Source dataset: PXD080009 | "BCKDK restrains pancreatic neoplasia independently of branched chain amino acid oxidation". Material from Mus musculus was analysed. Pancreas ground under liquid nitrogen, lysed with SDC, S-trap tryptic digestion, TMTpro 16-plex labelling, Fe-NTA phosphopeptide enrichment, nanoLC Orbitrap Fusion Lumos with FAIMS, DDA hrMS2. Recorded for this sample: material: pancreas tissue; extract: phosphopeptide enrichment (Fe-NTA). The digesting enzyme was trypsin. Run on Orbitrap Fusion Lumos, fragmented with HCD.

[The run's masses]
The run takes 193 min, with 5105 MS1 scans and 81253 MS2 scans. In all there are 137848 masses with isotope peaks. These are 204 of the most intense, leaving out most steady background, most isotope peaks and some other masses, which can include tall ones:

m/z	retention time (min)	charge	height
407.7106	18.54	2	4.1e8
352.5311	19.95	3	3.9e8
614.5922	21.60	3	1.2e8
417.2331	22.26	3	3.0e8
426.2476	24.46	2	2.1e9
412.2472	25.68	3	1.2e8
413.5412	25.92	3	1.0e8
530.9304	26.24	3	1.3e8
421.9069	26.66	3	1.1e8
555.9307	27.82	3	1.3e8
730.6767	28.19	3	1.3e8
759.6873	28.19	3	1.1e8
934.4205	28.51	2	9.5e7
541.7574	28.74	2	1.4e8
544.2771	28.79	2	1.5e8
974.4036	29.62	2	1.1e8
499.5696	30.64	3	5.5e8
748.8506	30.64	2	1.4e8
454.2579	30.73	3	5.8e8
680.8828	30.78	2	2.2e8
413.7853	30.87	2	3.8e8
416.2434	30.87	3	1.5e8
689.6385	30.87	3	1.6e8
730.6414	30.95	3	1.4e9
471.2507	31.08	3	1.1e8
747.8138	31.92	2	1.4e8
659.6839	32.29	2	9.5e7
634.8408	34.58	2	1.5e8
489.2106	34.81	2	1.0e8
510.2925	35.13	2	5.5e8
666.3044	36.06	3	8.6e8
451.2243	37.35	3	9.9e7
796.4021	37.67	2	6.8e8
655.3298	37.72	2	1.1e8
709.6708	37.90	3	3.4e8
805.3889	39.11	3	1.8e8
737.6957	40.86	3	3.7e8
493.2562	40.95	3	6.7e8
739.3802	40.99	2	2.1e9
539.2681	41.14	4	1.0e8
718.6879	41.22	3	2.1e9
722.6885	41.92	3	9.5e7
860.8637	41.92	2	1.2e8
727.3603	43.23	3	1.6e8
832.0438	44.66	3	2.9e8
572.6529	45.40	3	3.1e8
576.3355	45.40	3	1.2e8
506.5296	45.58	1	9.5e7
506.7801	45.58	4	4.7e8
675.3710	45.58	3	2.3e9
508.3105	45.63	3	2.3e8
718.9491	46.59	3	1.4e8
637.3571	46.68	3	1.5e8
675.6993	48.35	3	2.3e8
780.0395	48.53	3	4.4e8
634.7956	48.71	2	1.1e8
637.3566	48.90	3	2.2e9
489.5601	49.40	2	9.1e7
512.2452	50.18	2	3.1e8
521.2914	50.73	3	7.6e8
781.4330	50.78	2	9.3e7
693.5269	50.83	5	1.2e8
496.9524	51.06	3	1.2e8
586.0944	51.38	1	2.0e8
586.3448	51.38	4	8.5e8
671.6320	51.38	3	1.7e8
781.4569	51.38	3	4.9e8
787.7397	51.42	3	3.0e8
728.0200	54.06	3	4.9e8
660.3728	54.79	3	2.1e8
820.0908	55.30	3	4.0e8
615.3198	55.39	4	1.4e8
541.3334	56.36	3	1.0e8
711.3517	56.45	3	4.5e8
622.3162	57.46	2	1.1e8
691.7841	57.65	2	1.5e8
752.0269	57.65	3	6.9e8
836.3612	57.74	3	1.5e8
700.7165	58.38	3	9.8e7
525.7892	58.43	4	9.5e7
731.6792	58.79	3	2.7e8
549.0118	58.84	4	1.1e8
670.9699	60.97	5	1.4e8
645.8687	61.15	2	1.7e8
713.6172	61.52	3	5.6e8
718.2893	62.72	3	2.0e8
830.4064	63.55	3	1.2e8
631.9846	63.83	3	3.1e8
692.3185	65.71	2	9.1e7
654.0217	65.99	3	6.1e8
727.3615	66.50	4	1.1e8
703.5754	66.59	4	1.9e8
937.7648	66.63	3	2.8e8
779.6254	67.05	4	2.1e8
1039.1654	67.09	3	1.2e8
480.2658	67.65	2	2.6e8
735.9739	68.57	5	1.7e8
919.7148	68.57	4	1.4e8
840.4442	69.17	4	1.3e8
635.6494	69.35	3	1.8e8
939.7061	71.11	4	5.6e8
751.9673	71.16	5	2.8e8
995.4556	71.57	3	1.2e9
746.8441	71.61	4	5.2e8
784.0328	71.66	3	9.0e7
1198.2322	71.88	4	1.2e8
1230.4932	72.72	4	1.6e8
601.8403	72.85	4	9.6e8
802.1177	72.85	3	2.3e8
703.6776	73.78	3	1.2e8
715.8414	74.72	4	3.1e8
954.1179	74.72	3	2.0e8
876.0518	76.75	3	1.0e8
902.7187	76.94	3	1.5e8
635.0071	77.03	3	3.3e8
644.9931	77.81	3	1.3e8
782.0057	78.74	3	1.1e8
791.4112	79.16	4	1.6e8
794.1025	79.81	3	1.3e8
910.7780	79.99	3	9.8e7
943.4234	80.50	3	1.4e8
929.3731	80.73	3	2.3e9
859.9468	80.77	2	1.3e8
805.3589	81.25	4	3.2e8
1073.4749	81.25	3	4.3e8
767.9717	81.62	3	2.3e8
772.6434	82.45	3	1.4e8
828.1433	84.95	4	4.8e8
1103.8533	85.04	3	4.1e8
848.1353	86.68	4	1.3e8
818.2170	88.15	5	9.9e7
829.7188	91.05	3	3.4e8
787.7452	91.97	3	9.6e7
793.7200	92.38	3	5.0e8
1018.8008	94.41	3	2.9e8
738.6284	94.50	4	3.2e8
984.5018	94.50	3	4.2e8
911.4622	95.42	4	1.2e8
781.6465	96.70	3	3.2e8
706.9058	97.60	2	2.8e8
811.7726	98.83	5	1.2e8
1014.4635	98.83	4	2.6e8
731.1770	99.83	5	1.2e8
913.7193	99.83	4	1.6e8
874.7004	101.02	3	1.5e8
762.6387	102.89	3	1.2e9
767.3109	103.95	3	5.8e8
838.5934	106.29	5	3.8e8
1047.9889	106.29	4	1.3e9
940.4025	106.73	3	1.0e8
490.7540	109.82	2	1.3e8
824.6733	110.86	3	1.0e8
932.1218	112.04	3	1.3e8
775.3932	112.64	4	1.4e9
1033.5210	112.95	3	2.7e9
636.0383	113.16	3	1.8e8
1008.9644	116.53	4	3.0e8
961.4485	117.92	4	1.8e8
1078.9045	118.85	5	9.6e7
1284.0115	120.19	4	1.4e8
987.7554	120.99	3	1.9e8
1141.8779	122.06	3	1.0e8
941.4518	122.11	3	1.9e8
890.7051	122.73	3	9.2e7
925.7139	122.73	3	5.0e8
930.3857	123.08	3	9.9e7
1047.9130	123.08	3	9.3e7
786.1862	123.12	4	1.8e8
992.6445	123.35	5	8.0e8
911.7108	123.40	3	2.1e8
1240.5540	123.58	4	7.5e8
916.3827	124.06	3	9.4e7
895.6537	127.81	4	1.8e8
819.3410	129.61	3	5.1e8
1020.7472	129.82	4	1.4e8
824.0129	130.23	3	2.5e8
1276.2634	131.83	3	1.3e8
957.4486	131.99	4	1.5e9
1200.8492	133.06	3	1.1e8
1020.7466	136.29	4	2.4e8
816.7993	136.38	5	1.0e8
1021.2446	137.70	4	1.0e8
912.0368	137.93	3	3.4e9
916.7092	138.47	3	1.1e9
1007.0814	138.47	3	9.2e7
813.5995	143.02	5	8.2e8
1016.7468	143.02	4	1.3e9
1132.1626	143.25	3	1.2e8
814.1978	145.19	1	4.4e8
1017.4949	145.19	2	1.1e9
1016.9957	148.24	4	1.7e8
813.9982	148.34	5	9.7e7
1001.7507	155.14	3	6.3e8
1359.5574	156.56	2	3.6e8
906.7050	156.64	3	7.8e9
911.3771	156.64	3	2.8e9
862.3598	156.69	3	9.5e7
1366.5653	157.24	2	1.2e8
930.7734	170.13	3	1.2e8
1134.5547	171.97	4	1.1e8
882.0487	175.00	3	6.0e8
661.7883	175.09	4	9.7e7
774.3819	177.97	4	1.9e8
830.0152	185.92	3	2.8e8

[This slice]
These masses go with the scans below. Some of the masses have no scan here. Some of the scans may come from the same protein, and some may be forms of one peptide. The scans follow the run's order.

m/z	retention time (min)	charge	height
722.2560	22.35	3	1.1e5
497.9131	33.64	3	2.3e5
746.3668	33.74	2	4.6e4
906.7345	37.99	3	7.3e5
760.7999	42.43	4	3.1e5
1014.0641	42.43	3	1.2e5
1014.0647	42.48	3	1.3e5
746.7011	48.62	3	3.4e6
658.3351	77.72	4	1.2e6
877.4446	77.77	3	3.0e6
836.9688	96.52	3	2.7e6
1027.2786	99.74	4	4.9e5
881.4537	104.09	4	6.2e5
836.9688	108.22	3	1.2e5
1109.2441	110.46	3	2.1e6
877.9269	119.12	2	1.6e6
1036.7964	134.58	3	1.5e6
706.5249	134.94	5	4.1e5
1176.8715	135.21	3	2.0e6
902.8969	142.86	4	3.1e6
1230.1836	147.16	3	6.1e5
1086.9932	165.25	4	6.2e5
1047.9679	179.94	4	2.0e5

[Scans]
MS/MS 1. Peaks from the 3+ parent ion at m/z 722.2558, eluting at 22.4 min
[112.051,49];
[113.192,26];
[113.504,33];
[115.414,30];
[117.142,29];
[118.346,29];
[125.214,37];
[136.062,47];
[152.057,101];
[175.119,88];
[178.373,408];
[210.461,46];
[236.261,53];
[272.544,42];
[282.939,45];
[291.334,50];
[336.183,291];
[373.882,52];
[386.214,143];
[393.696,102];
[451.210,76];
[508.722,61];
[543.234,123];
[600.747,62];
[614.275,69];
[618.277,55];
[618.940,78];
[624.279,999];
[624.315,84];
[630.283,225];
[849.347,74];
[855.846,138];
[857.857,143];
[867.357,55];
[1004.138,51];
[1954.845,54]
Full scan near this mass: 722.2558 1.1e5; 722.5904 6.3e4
ID: (tmtpro)-NS(ph)NS(ph)DS(ph)DDDERPNR, probability 0.95
Source protein: RNA polymerase-associated protein CTR9 homolog (Ctr9, Q62018)
What each peak is: y5^2+ = 336.183, y3 = 386.214, y9-H3PO4^2+ = 543.234, y6^2+ = 393.696, y1 = 175.119, y7^2+ = 451.210, y10-H3PO4^2+ = 600.747, y8^2+ = 508.722

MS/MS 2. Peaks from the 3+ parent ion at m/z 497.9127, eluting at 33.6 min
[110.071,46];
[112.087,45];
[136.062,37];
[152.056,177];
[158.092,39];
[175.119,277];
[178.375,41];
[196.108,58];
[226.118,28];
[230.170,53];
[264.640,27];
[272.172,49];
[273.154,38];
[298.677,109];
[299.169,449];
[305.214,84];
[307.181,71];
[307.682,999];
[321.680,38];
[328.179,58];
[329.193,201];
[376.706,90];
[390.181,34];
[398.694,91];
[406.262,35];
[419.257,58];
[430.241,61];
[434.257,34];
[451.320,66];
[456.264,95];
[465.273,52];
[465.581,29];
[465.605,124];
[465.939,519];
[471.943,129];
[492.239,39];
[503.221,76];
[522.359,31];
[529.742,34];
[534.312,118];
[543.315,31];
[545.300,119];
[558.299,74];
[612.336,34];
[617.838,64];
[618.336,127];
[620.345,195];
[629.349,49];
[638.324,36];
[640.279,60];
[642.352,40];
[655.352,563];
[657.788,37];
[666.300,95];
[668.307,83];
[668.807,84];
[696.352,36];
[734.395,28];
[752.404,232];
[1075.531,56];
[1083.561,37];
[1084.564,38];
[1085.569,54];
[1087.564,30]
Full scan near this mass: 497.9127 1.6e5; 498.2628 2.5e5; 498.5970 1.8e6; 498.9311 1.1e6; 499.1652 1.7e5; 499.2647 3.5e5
ID: (tmtpro)-NGS(ph)PPPGAPASR, probability 0.99
Source protein: TSC22 domain family protein 4 (Tsc22d4, Q9EQN3)
What each peak is: y7 = 655.352, y1 = 175.119, y8 = 752.404, b3-H3PO4 = 545.300, y8^2+ = 376.706, whole tag = 305.214, y6 = 558.299, y4 = 430.241, y7^2+ = 328.179, b1 = 419.257, imm. R-NH3 = 112.087, b4-H3PO4 = 642.352, parent-NH3^3+ = 492.239, y1-NH3 = 158.092, y7-NH3 = 638.324, PGA internal = 226.118, y8-H2O = 734.395

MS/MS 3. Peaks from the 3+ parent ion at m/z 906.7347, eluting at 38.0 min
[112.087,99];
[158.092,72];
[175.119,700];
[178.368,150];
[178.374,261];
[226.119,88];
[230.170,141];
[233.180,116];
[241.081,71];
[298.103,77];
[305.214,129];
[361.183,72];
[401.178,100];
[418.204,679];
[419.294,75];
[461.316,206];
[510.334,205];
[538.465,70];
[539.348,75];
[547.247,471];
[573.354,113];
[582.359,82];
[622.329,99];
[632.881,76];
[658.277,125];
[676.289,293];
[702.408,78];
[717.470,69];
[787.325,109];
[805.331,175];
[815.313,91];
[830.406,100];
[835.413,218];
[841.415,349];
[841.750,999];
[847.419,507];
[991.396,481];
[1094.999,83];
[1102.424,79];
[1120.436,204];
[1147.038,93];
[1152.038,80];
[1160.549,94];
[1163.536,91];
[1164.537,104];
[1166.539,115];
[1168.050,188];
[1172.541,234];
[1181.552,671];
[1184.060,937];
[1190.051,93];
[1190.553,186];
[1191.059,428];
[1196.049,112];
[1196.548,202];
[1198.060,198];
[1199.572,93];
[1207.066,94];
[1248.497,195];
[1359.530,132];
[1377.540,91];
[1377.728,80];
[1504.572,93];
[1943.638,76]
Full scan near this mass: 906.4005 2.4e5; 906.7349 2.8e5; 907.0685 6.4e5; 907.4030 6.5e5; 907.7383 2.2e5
ID: (tmtpro)-RK(tmtpro)GS(ph)GS(ph)EQEGEEEEGGER, probability 0.99
Source protein: RNA polymerase-associated protein CTR9 homolog (Ctr9, Q62018)
What each peak is: y1 = 175.119, y4 = 418.204, y9 = 991.396, y5 = 547.247, y6 = 676.289, b1 = 461.316, b4-H3PO4^2+ = 510.334, y10 = 1120.436, y11 = 1248.497, y7 = 805.331, y12-H2O = 1359.530, whole tag = 305.214, y6-H2O = 658.277, y7-H2O = 787.325, y4-NH3 = 401.178, imm. R-NH3 = 112.087, y12 = 1377.540, y10-H2O = 1102.424, y1-NH3 = 158.092, y3 = 361.183

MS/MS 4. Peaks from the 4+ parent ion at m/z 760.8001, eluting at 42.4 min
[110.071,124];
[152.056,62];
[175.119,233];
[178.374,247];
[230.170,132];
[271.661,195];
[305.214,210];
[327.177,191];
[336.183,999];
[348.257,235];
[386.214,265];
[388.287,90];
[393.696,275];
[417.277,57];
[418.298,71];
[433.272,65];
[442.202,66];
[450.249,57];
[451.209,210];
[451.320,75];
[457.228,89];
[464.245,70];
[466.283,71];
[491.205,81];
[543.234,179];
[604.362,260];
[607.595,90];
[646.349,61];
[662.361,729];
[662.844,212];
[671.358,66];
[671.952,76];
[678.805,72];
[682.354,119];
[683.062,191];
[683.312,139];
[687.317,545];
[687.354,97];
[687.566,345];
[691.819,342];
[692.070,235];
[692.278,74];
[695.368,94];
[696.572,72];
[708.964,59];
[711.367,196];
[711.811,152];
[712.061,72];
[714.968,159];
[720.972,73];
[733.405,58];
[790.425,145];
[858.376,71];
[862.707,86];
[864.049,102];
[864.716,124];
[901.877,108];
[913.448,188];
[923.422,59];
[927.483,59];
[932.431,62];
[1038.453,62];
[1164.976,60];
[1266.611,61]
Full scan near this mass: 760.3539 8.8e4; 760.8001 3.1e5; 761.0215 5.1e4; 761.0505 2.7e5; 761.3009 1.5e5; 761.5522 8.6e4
Compared with scan 1, the neutral mass is about 875.43 Da heavier. Recurring here: scan 1's y1, y3, y5^2+, y6^2+ and y7^2+.
ID: (tmtpro)-IADEGHPRNS(ph)NS(ph)DS(ph)DDDERPNR, probability 0.95
Source protein: RNA polymerase-associated protein CTR9 homolog (Ctr9, Q62018)
What each peak is: y5^2+ = 336.183, y6^2+ = 393.696, y3 = 386.214, b3 = 604.362, y1 = 175.119, whole tag = 305.214, y7^2+ = 451.209, y4^2+ = 271.661, y5-H2O^2+ = 327.177, y9-H3PO4^2+ = 543.234, b5 = 790.425, imm. H = 110.071, b10-H3PO4^2+ = 682.354, b1 = 418.298, b6^2+ = 464.245, y7-H2O^2+ = 442.202, y5 = 671.358, b6 = 927.483, b4 = 733.405

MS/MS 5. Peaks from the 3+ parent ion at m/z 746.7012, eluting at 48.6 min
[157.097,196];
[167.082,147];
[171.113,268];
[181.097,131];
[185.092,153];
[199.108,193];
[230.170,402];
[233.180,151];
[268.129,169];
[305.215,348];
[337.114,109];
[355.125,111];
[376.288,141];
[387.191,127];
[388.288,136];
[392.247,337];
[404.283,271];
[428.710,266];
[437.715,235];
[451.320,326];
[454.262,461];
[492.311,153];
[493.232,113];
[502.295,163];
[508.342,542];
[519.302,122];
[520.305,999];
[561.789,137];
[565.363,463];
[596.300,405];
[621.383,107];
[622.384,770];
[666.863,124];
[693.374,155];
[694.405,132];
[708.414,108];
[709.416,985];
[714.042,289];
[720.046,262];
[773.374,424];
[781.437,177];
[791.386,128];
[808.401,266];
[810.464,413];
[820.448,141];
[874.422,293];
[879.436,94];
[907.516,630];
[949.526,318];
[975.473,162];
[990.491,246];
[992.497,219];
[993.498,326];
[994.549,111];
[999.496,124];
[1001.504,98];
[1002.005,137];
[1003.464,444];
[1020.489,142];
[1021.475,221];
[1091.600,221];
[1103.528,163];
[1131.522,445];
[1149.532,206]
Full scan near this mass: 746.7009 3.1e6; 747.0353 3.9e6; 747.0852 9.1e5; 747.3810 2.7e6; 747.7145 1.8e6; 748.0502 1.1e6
ID: (tmtpro)-VSSDDASRS(ph)PASGEGK(tmtpro), probability 0.95
Source protein: Lariat debranching enzyme (Dbr1, Q923B1)
What each peak is: y2 = 508.342, b9-H3PO4^2+ = 596.300, whole tag = 305.215, y1 = 451.320, y7 = 949.526, parent-H3PO4^3+ = 714.042, b1 = 404.283, b5 = 808.401, y5 = 781.437, b4 = 693.374, a1 = 376.288, b8^2+ = 561.789, y4 = 694.405, y11-H3PO4^2+ = 666.863, b6 = 879.436

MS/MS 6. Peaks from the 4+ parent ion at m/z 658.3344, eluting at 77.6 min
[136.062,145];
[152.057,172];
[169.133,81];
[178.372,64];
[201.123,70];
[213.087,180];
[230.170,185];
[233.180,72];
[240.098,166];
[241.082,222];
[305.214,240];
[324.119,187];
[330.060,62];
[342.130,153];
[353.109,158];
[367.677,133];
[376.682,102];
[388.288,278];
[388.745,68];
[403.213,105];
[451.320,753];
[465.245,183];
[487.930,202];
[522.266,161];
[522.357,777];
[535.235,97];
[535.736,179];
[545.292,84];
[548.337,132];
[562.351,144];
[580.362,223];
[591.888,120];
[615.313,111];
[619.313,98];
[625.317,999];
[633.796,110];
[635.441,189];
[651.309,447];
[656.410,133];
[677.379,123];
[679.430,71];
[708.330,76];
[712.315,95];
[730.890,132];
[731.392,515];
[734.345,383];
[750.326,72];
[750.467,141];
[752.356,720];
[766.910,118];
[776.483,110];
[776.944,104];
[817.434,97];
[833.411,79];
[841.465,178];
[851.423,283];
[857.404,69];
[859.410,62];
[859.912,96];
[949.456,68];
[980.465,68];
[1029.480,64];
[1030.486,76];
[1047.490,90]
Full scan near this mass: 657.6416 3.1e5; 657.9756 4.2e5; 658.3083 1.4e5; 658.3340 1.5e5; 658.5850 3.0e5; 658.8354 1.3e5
ID: (tmtpro)-C(cam)GETVES(ph)GDEK(tmtpro)DLAK(tmtpro), probability 0.99
Source protein: Lariat debranching enzyme (Dbr1, Q923B1)
What each peak is: y2 = 522.357, y1 = 451.320, b4 = 752.356, b3 = 651.309, b4-H2O = 734.345, b5 = 851.423, whole tag = 305.214, y3 = 635.441, b1 = 465.245, y10-H3PO4^2+ = 841.465, b2 = 522.266, EK(tmtpro) internal = 562.351, y4 = 750.467, y6^2+ = 656.410, K(tmtpro)D internal = 548.337, DEK(tmtpro) internal = 677.379, y5^2+ = 591.888, y9-H3PO4^2+ = 776.944, b5-H2O = 833.411, TV internal = 201.123, b12-H3PO4^2+ = 949.456, b6 = 980.465

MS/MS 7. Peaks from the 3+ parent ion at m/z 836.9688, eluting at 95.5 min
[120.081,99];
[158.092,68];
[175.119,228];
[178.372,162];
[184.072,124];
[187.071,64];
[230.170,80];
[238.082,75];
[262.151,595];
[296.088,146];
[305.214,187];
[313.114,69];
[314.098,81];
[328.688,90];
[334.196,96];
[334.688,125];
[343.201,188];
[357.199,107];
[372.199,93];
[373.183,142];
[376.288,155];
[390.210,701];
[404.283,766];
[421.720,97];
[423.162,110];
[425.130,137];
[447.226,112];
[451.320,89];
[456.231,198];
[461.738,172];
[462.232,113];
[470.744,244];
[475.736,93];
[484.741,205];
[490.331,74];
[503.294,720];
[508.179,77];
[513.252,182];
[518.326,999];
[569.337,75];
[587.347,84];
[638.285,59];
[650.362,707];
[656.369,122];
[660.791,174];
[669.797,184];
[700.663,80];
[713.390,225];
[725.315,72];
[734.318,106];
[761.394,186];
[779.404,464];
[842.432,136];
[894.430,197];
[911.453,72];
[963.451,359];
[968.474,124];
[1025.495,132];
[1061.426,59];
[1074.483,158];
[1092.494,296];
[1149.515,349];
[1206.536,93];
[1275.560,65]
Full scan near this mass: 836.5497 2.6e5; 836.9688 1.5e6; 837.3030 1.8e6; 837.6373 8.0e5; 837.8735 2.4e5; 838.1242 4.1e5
ID: (tmtpro)-AM(ox)QDS(ph)PEEEEC(cam)GEMGS(ph)SR, probability 0.50
Source protein: Mas-related G-protein coupled receptor member B1 (Mrgprb1, Q3UG61), if the peptide is right
What each peak is: y2 = 262.151, y1 = 175.119, whole tag = 305.214, b3-CH4SO = 587.347, y1-NH3 = 158.092

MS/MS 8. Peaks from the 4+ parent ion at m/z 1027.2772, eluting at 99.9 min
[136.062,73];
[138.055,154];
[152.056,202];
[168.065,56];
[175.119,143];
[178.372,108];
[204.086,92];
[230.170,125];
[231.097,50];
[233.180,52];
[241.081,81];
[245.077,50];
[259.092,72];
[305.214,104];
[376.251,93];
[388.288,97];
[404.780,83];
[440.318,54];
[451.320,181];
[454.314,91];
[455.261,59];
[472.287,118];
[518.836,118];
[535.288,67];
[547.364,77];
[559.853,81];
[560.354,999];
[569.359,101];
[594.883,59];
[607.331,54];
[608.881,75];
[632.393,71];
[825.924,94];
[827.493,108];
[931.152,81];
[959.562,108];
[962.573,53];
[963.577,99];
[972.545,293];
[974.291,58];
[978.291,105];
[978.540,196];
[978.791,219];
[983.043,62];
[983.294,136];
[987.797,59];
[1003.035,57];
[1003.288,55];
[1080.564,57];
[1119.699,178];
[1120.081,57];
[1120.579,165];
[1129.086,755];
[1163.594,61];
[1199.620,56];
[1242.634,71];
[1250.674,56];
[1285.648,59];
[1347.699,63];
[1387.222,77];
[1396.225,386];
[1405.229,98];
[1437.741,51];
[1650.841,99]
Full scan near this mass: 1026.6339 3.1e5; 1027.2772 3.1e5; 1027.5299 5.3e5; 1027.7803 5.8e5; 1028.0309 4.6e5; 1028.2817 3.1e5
ID: (tmtpro)-AK(tmtpro)VET(ph)PPLSAS(ph)PPQQRPPGPGTGDSAQTLPSLR, probability 0.85
Source protein: TSC22 domain family protein 4 (Tsc22d4, Q9EQN3)
What each peak is: b5-H3PO4^2+ = 560.354, y22^2+ = 1129.086, y28-H3PO4^2+ = 1396.225, y9 = 972.545, b5-H3PO4 = 1119.699, y22-NH3^2+ = 1120.579, y1 = 175.119, b4^2+ = 518.836, y4 = 472.287, whole tag = 305.214, y17 = 1650.841, y17^2+ = 825.924, b1 = 376.251, b3^2+ = 454.314, b2^2+ = 404.780, b6-H3PO4^2+ = 608.881, y25-H3PO4^2+ = 1242.634, y10-H2O^2+ = 535.288, y27-H3PO4^2+ = 1347.699, y23-H3PO4^2+ = 1163.594, y4-NH3 = 455.261, y13-NH3 = 1285.648, y22-H2O^2+ = 1120.081, y21^2+ = 1080.564, PPQQR internal = 607.331

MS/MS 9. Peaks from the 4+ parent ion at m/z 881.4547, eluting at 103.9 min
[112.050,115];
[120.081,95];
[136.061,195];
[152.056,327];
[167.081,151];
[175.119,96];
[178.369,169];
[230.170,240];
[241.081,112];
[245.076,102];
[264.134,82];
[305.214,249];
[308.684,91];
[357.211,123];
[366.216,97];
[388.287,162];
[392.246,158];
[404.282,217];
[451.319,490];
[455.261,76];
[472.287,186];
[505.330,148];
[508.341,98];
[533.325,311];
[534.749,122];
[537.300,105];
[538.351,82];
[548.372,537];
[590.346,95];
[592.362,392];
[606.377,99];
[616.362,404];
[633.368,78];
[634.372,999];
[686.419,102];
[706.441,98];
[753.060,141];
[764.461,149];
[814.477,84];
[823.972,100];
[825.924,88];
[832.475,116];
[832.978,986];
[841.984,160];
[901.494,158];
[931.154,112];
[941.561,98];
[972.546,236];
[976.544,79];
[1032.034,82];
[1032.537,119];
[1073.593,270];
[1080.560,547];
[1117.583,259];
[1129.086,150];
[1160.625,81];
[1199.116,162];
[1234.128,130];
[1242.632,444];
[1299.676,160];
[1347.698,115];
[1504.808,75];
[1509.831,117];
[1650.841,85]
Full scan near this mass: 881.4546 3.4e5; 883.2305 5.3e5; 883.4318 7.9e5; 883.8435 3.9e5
Compared with scan 8, the neutral mass is about 583.29 Da lighter. Recurring here: that scan's y1, y4, y9, y17, y17^2+, y21^2+ and y22^2+.
ID: (tmtpro)-VETPPLSAS(ph)PPQQRPPGPGTGDSAQTLPSLR, probability 0.90 / (tmtpro)-VETPPLS(ph)ASPPQQRPPGPGTGDSAQTLPSLR, probability 0.10
The peaks do not settle the modification site.
Source protein: TSC22 domain family protein 4 (Tsc22d4, Q9EQN3)
What each peak is (best match): b3 = 634.372, y21^2+ = 1080.560, y25-H3PO4^2+ = 1242.632, b3-H2O = 616.362, b2 = 533.325, whole tag = 305.214, y9 = 972.546, b1 = 404.282, y4 = 472.287, y24-H3PO4^2+ = 1199.116, y22^2+ = 1129.086, a2 = 505.330, y22^3+ = 753.060, y20^2+ isotope = 1032.537, y27-H3PO4^2+ = 1347.698, y6 = 686.419, a3 = 606.377, b6 = 941.561, y1 = 175.119, y17^2+ = 825.924, y17 = 1650.841, y7 = 814.477, y20^2+ = 1032.034, y4-NH3 = 455.261

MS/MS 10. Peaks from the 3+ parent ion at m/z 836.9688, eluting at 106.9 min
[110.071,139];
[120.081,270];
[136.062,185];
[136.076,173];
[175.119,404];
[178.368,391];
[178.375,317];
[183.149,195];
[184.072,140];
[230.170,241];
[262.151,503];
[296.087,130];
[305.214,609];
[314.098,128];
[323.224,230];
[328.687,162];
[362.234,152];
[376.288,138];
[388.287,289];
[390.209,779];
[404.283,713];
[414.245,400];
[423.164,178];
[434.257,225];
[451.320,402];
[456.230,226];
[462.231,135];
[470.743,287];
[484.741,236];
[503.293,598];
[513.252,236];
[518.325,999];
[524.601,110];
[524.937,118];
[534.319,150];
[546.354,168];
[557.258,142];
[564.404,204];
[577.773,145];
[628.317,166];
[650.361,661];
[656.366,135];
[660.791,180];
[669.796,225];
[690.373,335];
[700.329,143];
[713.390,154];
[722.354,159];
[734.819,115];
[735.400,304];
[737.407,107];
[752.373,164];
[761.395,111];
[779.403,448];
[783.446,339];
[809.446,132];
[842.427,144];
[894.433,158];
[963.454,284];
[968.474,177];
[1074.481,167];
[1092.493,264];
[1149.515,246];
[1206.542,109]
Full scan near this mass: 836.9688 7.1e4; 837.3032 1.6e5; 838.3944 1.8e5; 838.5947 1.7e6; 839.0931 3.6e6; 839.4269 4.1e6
ID: (tmtpro)-AM(ox)QDS(ph)PEEEEC(cam)GEMGS(ph)SR, probability 0.30 / (tmtpro)-AMQDS(ph)PEEEEC(cam)GEM(ox)GS(ph)SR, probability 0.30
The peaks do not settle the modification site.
Source protein: Mas-related G-protein coupled receptor member B1 (Mrgprb1, Q3UG61), if the peptide is right
What each peak is (best match): whole tag = 305.214, y2 = 262.151, y1 = 175.119

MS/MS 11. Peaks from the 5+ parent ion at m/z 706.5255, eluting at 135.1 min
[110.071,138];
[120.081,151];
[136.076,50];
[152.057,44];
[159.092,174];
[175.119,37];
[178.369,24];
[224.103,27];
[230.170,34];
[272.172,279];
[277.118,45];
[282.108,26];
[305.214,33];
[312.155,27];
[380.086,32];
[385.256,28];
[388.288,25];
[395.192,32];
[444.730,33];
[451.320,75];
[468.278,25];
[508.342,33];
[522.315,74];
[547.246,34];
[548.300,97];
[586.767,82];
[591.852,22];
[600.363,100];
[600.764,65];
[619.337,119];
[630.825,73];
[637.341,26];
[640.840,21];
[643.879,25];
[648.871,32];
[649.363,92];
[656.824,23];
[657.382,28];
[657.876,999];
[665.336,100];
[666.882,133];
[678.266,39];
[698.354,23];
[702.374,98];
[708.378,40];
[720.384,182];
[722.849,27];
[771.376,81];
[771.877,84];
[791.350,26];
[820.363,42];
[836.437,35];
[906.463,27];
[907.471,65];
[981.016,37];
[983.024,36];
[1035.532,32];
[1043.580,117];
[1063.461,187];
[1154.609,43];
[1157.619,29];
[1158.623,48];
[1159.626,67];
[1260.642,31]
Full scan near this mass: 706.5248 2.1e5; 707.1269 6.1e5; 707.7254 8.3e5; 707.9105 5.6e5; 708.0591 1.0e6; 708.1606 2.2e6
ID: (tmtpro)-GGEATWSGSEFEISFPDS(ph)PGAQAQADHLPR, probability 0.99
Source protein: Golgi reassembly-stacking protein 1 (Gorasp1, Q91X51)
What each peak is: y2 = 272.172, b5 = 720.384, imm. W = 159.092, imm. F = 120.081, imm. H = 110.071, b4 = 619.337, y13-H3PO4^2+ = 665.336, b5-H2O = 702.374, b3 = 548.300, y15-H3PO4^2+ isotope = 771.877, y15-H3PO4^2+ = 771.376, y4 = 522.315, y12^2+ = 630.825, y8 = 907.471, EF internal = 277.118, y15^2+ = 820.363, y6 = 708.378, y1 = 175.119, y7 = 836.437, y15^3+ = 547.246, whole tag = 305.214, PDS(ph) internal = 380.086, y9 = 1035.532, y12 = 1260.642, y3 = 385.256, b6 = 906.463, y14-H3PO4^2+ = 722.849, y5 = 637.341

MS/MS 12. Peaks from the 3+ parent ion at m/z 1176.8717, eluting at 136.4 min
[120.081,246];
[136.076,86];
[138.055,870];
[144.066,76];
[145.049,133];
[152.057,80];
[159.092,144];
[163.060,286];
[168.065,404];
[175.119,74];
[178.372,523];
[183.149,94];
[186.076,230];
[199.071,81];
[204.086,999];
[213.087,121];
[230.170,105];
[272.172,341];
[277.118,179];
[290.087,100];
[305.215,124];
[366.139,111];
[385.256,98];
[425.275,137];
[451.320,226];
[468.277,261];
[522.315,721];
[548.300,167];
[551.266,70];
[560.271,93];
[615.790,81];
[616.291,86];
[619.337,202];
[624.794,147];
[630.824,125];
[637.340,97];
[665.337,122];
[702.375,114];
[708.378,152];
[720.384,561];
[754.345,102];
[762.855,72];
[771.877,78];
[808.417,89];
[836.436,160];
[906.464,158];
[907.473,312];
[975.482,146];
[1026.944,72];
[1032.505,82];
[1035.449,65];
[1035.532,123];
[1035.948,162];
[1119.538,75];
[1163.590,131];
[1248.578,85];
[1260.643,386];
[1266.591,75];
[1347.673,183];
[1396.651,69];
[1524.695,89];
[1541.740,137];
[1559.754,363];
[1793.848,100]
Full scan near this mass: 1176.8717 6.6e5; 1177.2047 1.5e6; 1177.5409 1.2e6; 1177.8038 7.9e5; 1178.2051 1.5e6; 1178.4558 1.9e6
The same neutral mass as scan 11, in a different charge state. A modification may sit on another residue here, which would move the fragments between the two sites. Recurring here: that scan's y4, y5, y6, y7, y8, y9, y12 and y12^2+.
ID: (tmtpro)-GGEATWS(ph)GSEFEISFPDSPGAQAQADHLPR, probability 0.50 / (tmtpro)-GGEATWSGS(ph)EFEISFPDSPGAQAQADHLPR, probability 0.45
The peaks do not settle the modification site.
Source protein: Golgi reassembly-stacking protein 1 (Gorasp1, Q91X51)
What each peak is (best match): y4 = 522.315, b5 = 720.384, y12 = 1260.643, y15 = 1559.754, y2 = 272.172, y8 = 907.473, imm. F = 120.081, b4 = 619.337, y13 = 1347.673, EF internal = 277.118, b3 = 548.300, y7 = 836.436, b6 = 906.464, y6 = 708.378, b7-H3PO4 = 975.482, imm. W = 159.092, y15-H2O = 1541.740, y11 = 1163.590, y12^2+ = 630.824, whole tag = 305.215, y9 = 1035.532, y13-H2O^2+ = 665.337, PD internal = 213.087, b5-H2O = 702.375, y17 = 1793.848, y3 = 385.256, y5 = 637.340, b12-H3PO4 = 1524.695, b10-H3PO4 = 1248.578, b8-H3PO4 = 1032.505, b9-H3PO4 = 1119.538, y1 = 175.119

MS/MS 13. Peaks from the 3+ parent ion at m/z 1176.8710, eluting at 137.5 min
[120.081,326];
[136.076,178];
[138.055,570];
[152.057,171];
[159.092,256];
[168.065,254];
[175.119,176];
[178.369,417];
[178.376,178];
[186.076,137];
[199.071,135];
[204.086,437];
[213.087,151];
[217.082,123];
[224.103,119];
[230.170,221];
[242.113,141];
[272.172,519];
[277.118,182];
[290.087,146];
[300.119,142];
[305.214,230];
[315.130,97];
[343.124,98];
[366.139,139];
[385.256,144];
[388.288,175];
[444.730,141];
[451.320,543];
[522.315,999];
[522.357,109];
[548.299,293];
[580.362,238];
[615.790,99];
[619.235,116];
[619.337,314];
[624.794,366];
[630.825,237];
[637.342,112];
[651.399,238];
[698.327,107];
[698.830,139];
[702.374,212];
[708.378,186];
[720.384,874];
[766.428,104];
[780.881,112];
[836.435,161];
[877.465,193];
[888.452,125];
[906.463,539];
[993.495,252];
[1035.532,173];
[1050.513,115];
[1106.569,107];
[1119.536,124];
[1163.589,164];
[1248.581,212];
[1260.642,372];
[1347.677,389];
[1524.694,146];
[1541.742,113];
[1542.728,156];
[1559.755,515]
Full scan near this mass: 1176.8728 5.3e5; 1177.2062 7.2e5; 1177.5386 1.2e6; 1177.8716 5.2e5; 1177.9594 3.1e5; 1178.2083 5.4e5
Same neutral mass as scan 11, in a different charge state, but 2 min later. A modification may sit on another residue here, which would move the fragments between the two sites. The peaks in common include that scan's y3, y4, y5, y6, y7, y9, y12 and y12^2+.
ID: (tmtpro)-GGEATWSGS(ph)EFEISFPDSPGAQAQADHLPR, probability 0.99
Source protein: Golgi reassembly-stacking protein 1 (Gorasp1, Q91X51)
What each peak is: y4 = 522.315, b5 = 720.384, b6 = 906.463, y2 = 272.172, y15 = 1559.755, y13 = 1347.677, y12 = 1260.642, imm. F = 120.081, b4 = 619.337, b3 = 548.299, imm. W = 159.092, b7 = 993.495, y12^2+ = 630.825, whole tag = 305.214, b5-H2O = 702.374, b10-H3PO4 = 1248.581, y6 = 708.378, EF internal = 277.118, y1 = 175.119, y9 = 1035.532, y11 = 1163.589, y7 = 836.435, y15-NH3 = 1542.728, PD internal = 213.087, b12-H3PO4 = 1524.694, y3 = 385.256, PDS internal = 300.119, SPG internal = 242.113, b6-H2O = 888.452, b9-H3PO4 = 1119.536, SPG-H2O internal = 224.103, b8 = 1050.513, y15-H2O = 1541.742, y5 = 637.342, y10 = 1106.569, QAD internal = 315.130

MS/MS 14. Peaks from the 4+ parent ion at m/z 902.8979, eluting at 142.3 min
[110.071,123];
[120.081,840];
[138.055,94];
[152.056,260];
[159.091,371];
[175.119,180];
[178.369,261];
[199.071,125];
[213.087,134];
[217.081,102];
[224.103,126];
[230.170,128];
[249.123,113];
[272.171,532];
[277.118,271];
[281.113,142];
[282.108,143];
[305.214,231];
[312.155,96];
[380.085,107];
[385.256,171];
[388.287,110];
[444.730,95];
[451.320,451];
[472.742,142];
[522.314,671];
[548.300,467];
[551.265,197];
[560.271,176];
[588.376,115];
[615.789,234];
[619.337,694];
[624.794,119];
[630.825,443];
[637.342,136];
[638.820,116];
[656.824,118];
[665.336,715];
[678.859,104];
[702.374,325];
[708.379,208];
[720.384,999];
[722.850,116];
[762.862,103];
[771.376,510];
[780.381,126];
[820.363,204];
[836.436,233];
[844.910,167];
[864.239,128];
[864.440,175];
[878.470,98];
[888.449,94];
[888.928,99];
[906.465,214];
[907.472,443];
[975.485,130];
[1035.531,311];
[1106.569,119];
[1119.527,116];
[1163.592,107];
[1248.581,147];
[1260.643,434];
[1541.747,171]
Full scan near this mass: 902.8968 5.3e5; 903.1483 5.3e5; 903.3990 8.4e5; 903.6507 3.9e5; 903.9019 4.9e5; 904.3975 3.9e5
Compared with scan 13, this peptide measures about 79.97 Da heavier. Recurring here: scan 13's y5, y6, y7, y9, y10, y11, y12 and y12^2+.
ID: (tmtpro)-GGEATWSGS(ph)EFEISFPDS(ph)PGAQAQADHLPR, probability 0.55 / (tmtpro)-GGEATWS(ph)GSEFEISFPDS(ph)PGAQAQADHLPR, probability 0.40
The peaks do not settle the modification site.
Source protein: Golgi reassembly-stacking protein 1 (Gorasp1, Q91X51)
What each peak is (best match): b5 = 720.384, imm. F = 120.081, y13-H3PO4^2+ = 665.336, b4 = 619.337, y4 = 522.314, y2 = 272.171, y15-H3PO4^2+ = 771.376, b3 = 548.300, y12^2+ = 630.825, y8 = 907.472, y12 = 1260.643, imm. W = 159.091, b5-H2O = 702.374, y9 = 1035.531, EF internal = 277.118, y7 = 836.436, whole tag = 305.214, b6 = 906.465, y6 = 708.379, y15^2+ = 820.363, y1 = 175.119, y15-H3PO4 = 1541.747, y3 = 385.256, y16-H3PO4^2+ = 844.910, b10-H3PO4 = 1248.581, y5 = 637.342, PD internal = 213.087, b7-H2O = 975.485, imm. H = 110.071, y10 = 1106.569, y14-H3PO4^2+ = 722.850, EF-CO internal = 249.123, y11 = 1163.592, PDS(ph) internal = 380.085, a6 = 878.470, b6-H2O = 888.449

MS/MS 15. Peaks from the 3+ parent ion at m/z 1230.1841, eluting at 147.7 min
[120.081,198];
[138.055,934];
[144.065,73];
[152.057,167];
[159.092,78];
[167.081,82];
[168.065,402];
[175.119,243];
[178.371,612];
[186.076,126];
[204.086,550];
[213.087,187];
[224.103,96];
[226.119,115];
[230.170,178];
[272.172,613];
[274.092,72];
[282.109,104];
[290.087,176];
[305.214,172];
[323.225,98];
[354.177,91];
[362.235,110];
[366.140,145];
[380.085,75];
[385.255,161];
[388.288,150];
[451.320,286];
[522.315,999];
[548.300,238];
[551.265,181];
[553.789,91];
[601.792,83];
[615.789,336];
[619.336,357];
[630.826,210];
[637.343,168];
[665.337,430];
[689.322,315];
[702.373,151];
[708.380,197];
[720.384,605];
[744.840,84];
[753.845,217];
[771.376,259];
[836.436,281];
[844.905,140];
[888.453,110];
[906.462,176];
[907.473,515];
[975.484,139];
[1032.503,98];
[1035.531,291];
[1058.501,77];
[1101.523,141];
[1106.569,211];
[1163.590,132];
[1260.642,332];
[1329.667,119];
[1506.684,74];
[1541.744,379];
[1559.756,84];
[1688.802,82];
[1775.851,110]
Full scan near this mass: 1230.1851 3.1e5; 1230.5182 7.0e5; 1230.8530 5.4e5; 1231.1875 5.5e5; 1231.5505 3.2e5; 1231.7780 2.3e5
Against scan 13, this peptide measures about 159.94 Da heavier. The peaks in common include scan 13's y5, y6, y7, y9, y10, y11, y12 and y12^2+.
ID: (tmtpro)-GGEATWS(ph)GS(ph)EFEISFPDS(ph)PGAQAQADHLPR, probability 0.70 / (tmtpro)-GGEATWS(ph)GSEFEIS(ph)FPDS(ph)PGAQAQADHLPR, probability 0.15 / (tmtpro)-GGEATWSGS(ph)EFEIS(ph)FPDS(ph)PGAQAQADHLPR, probability 0.10
The peaks do not settle the modification site.
Source protein: Golgi reassembly-stacking protein 1 (Gorasp1, Q91X51)
What each peak is (best match): y4 = 522.315, y2 = 272.172, b5 = 720.384, y8 = 907.473, y13-H3PO4^2+ = 665.337, y15-H3PO4 = 1541.744, b4 = 619.336, y12 = 1260.642, y9 = 1035.531, y7 = 836.436, y15-H3PO4^2+ = 771.376, y1 = 175.119, b3 = 548.300, y10 = 1106.569, y12^2+ = 630.826, imm. F = 120.081, y6 = 708.380, PD internal = 213.087, b6 = 906.462, whole tag = 305.214, y5 = 637.343, y3 = 385.255, b5-H2O = 702.373, y16-H3PO4^2+ = 844.905, b7-H3PO4 = 975.484, y11 = 1163.590, y13-H3PO4 = 1329.667, PGA internal = 226.119, b6-H2O = 888.453, b1 = 362.235, y17-H3PO4 = 1775.851, b8-H3PO4 = 1032.503, y10^2+ = 553.789, PGAQ internal = 354.177, y16-H3PO4 = 1688.802, imm. W = 159.092, PDS(ph) internal = 380.085

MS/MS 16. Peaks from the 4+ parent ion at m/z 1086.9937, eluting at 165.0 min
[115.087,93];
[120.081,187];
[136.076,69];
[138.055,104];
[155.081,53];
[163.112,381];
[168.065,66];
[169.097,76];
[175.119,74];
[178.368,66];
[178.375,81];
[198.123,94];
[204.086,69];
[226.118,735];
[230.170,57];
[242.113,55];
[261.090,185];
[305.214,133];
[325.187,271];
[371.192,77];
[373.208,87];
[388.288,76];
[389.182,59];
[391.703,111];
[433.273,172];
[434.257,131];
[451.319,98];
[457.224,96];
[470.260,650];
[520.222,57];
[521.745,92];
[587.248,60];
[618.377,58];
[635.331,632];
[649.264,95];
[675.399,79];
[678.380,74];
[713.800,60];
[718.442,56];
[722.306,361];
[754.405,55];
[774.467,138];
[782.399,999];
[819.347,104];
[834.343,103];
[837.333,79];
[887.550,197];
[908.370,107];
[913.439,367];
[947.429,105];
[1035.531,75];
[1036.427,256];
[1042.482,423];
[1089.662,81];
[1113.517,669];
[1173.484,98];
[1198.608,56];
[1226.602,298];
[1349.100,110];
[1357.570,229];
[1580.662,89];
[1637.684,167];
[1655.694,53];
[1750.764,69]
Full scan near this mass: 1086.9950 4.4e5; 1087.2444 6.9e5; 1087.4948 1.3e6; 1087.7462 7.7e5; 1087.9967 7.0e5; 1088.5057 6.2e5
ID: (tmtpro)-QSDFMEALPQVPGSFMEGQLLGPGS(ph)PSHGAADC(cam)GGC(cam)LR, probability 0.98
Source protein: Golgi reassembly-stacking protein 1 (Gorasp1, Q91X51)
What each peak is: b4 = 782.399, PQ internal = 226.118, b7 = 1113.517, b3 = 635.331, b6 = 1042.482, b5 = 913.439, y6 = 722.306, b8 = 1226.602, PQV internal = 325.187, y10 = 1036.427, y13 = 1357.570, imm. F = 120.081, ME internal = 261.090, b1 = 433.273, y17-H3PO4 = 1637.684, whole tag = 305.214, y27-H3PO4^2+ = 1349.100, y8 = 908.370, y17-H3PO4^2+ = 819.347, y11 = 1173.484, PGSFME internal = 649.264, PQ-CO internal = 198.123, y16-H3PO4 = 1580.662, y7 = 837.333, y1 = 175.119, y18-H3PO4 = 1750.764, y14-H3PO4^2+ = 713.800, y11^2+ = 587.248, PGSF internal = 389.182, PGSFM internal = 520.222, a8 = 1198.608, a4 = 754.405, PGS internal = 242.113, PG internal = 155.081

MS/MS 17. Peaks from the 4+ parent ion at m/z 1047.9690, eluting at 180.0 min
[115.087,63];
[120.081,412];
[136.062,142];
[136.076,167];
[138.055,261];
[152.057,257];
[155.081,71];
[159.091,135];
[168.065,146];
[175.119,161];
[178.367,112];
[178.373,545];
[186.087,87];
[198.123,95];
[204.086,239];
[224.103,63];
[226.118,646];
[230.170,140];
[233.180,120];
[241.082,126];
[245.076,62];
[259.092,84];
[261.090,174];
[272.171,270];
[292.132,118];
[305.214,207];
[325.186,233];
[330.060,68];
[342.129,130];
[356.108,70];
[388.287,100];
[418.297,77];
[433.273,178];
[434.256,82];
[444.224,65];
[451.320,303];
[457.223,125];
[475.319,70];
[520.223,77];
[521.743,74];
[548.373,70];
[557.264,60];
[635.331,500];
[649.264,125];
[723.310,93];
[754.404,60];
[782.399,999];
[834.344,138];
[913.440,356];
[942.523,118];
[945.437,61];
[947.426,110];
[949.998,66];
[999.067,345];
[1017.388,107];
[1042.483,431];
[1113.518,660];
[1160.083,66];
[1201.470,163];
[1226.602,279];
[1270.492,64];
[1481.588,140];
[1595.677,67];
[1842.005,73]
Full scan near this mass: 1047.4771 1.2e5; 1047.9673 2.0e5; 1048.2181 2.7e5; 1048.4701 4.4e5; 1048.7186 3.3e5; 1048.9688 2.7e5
Compared with scan 16, the neutral mass is about 156.10 Da lighter. Recurring here: that scan's b1, b3, b4, b5, b6, b7 and b8. Moved by the same mass: scan 16's y11 to 1017.388 (y10 here), y13 to 1201.470 (y12 here).
ID: (tmtpro)-QSDFMEALPQVPGSFMEGQLLGPGS(ph)PSHGAADC(cam)GGC(cam)L, probability 0.90
Source protein: Golgi reassembly-stacking protein 1 (Gorasp1, Q91X51)
What each peak is: b4 = 782.399, b7 = 1113.518, b3 = 635.331, b6 = 1042.483, imm. F = 120.081, b5 = 913.440, b8 = 1226.602, PQV internal = 325.186, whole tag = 305.214, b1 = 433.273, y12 = 1201.470, y16-H3PO4 = 1481.588, PGSFME internal = 649.264, y2 = 292.132, y10 = 1017.388, PGSFM internal = 520.223, y13-H3PO4 = 1270.492, a4 = 754.404

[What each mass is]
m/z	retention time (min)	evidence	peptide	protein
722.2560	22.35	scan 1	(tmtpro)-NS(ph)NS(ph)DS(ph)DDDERPNR	Ctr9
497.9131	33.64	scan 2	(tmtpro)-NGS(ph)PPPGAPASR	Tsc22d4
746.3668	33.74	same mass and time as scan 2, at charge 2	(tmtpro)-NGS(ph)PPPGAPASR	Tsc22d4
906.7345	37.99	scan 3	(tmtpro)-RK(tmtpro)GS(ph)GS(ph)EQEGEEEEGGER	Ctr9
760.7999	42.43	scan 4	(tmtpro)-IADEGHPRNS(ph)NS(ph)DS(ph)DDDERPNR	Ctr9
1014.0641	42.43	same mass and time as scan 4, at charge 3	(tmtpro)-IADEGHPRNS(ph)NS(ph)DS(ph)DDDERPNR	Ctr9
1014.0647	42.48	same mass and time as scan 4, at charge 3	(tmtpro)-IADEGHPRNS(ph)NS(ph)DS(ph)DDDERPNR	Ctr9
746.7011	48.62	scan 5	(tmtpro)-VSSDDASRS(ph)PASGEGK(tmtpro)	Dbr1
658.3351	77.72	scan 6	(tmtpro)-C(cam)GETVES(ph)GDEK(tmtpro)DLAK(tmtpro)	Dbr1
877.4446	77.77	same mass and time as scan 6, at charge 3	(tmtpro)-C(cam)GETVES(ph)GDEK(tmtpro)DLAK(tmtpro)	Dbr1
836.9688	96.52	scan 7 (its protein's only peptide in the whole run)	(tmtpro)-AM(ox)QDS(ph)PEEEEC(cam)GEMGS(ph)SR (uncertain)	Mrgprb1, if the peptide is right (rests on one peptide)
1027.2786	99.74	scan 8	(tmtpro)-AK(tmtpro)VET(ph)PPLSAS(ph)PPQQRPPGPGTGDSAQTLPSLR	Tsc22d4
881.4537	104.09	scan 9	(tmtpro)-VETPPLSAS(ph)PPQQRPPGPGTGDSAQTLPSLR (site uncertain)	Tsc22d4
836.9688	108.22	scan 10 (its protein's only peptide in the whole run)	(tmtpro)-AM(ox)QDS(ph)PEEEEC(cam)GEMGS(ph)SR (only a guess)	Mrgprb1, if the peptide is right (rests on one peptide)
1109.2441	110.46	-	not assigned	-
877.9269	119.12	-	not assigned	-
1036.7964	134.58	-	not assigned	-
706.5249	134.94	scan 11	(tmtpro)-GGEATWSGSEFEISFPDS(ph)PGAQAQADHLPR	Gorasp1
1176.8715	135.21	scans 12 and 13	(tmtpro)-GGEATWSGS(ph)EFEISFPDSPGAQAQADHLPR	Gorasp1
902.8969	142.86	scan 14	(tmtpro)-GGEATWSGS(ph)EFEISFPDS(ph)PGAQAQADHLPR (site uncertain)	Gorasp1
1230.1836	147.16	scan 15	(tmtpro)-GGEATWS(ph)GS(ph)EFEISFPDS(ph)PGAQAQADHLPR (site uncertain)	Gorasp1
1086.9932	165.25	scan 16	(tmtpro)-QSDFMEALPQVPGSFMEGQLLGPGS(ph)PSHGAADC(cam)GGC(cam)LR	Gorasp1
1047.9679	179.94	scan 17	(tmtpro)-QSDFMEALPQVPGSFMEGQLLGPGS(ph)PSHGAADC(cam)GGC(cam)L	Gorasp1

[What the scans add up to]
- Scans 1, 3 and 4: 3 peptides of RNA polymerase-associated protein CTR9 homolog (Ctr9, Q62018). These scans cover residues 938-955 and 1028-1049 of its 1173 residues.
- Scans 2, 8 and 9: 3 peptides of TSC22 domain family protein 4 (Tsc22d4, Q9EQN3). These scans cover residues 60-71 and 179-211 of its 387 residues.
- Scans 5 and 6: 2 peptides of Lariat debranching enzyme (Dbr1, Q923B1). These scans cover residues 483-513 of its 550 residues.
- Scans 11, 12, 13, 14, 15, 16 and 17: 3 peptides of Golgi reassembly-stacking protein 1 (Gorasp1, Q91X51). These scans cover residues 253-290 and 359-388 of its 446 residues.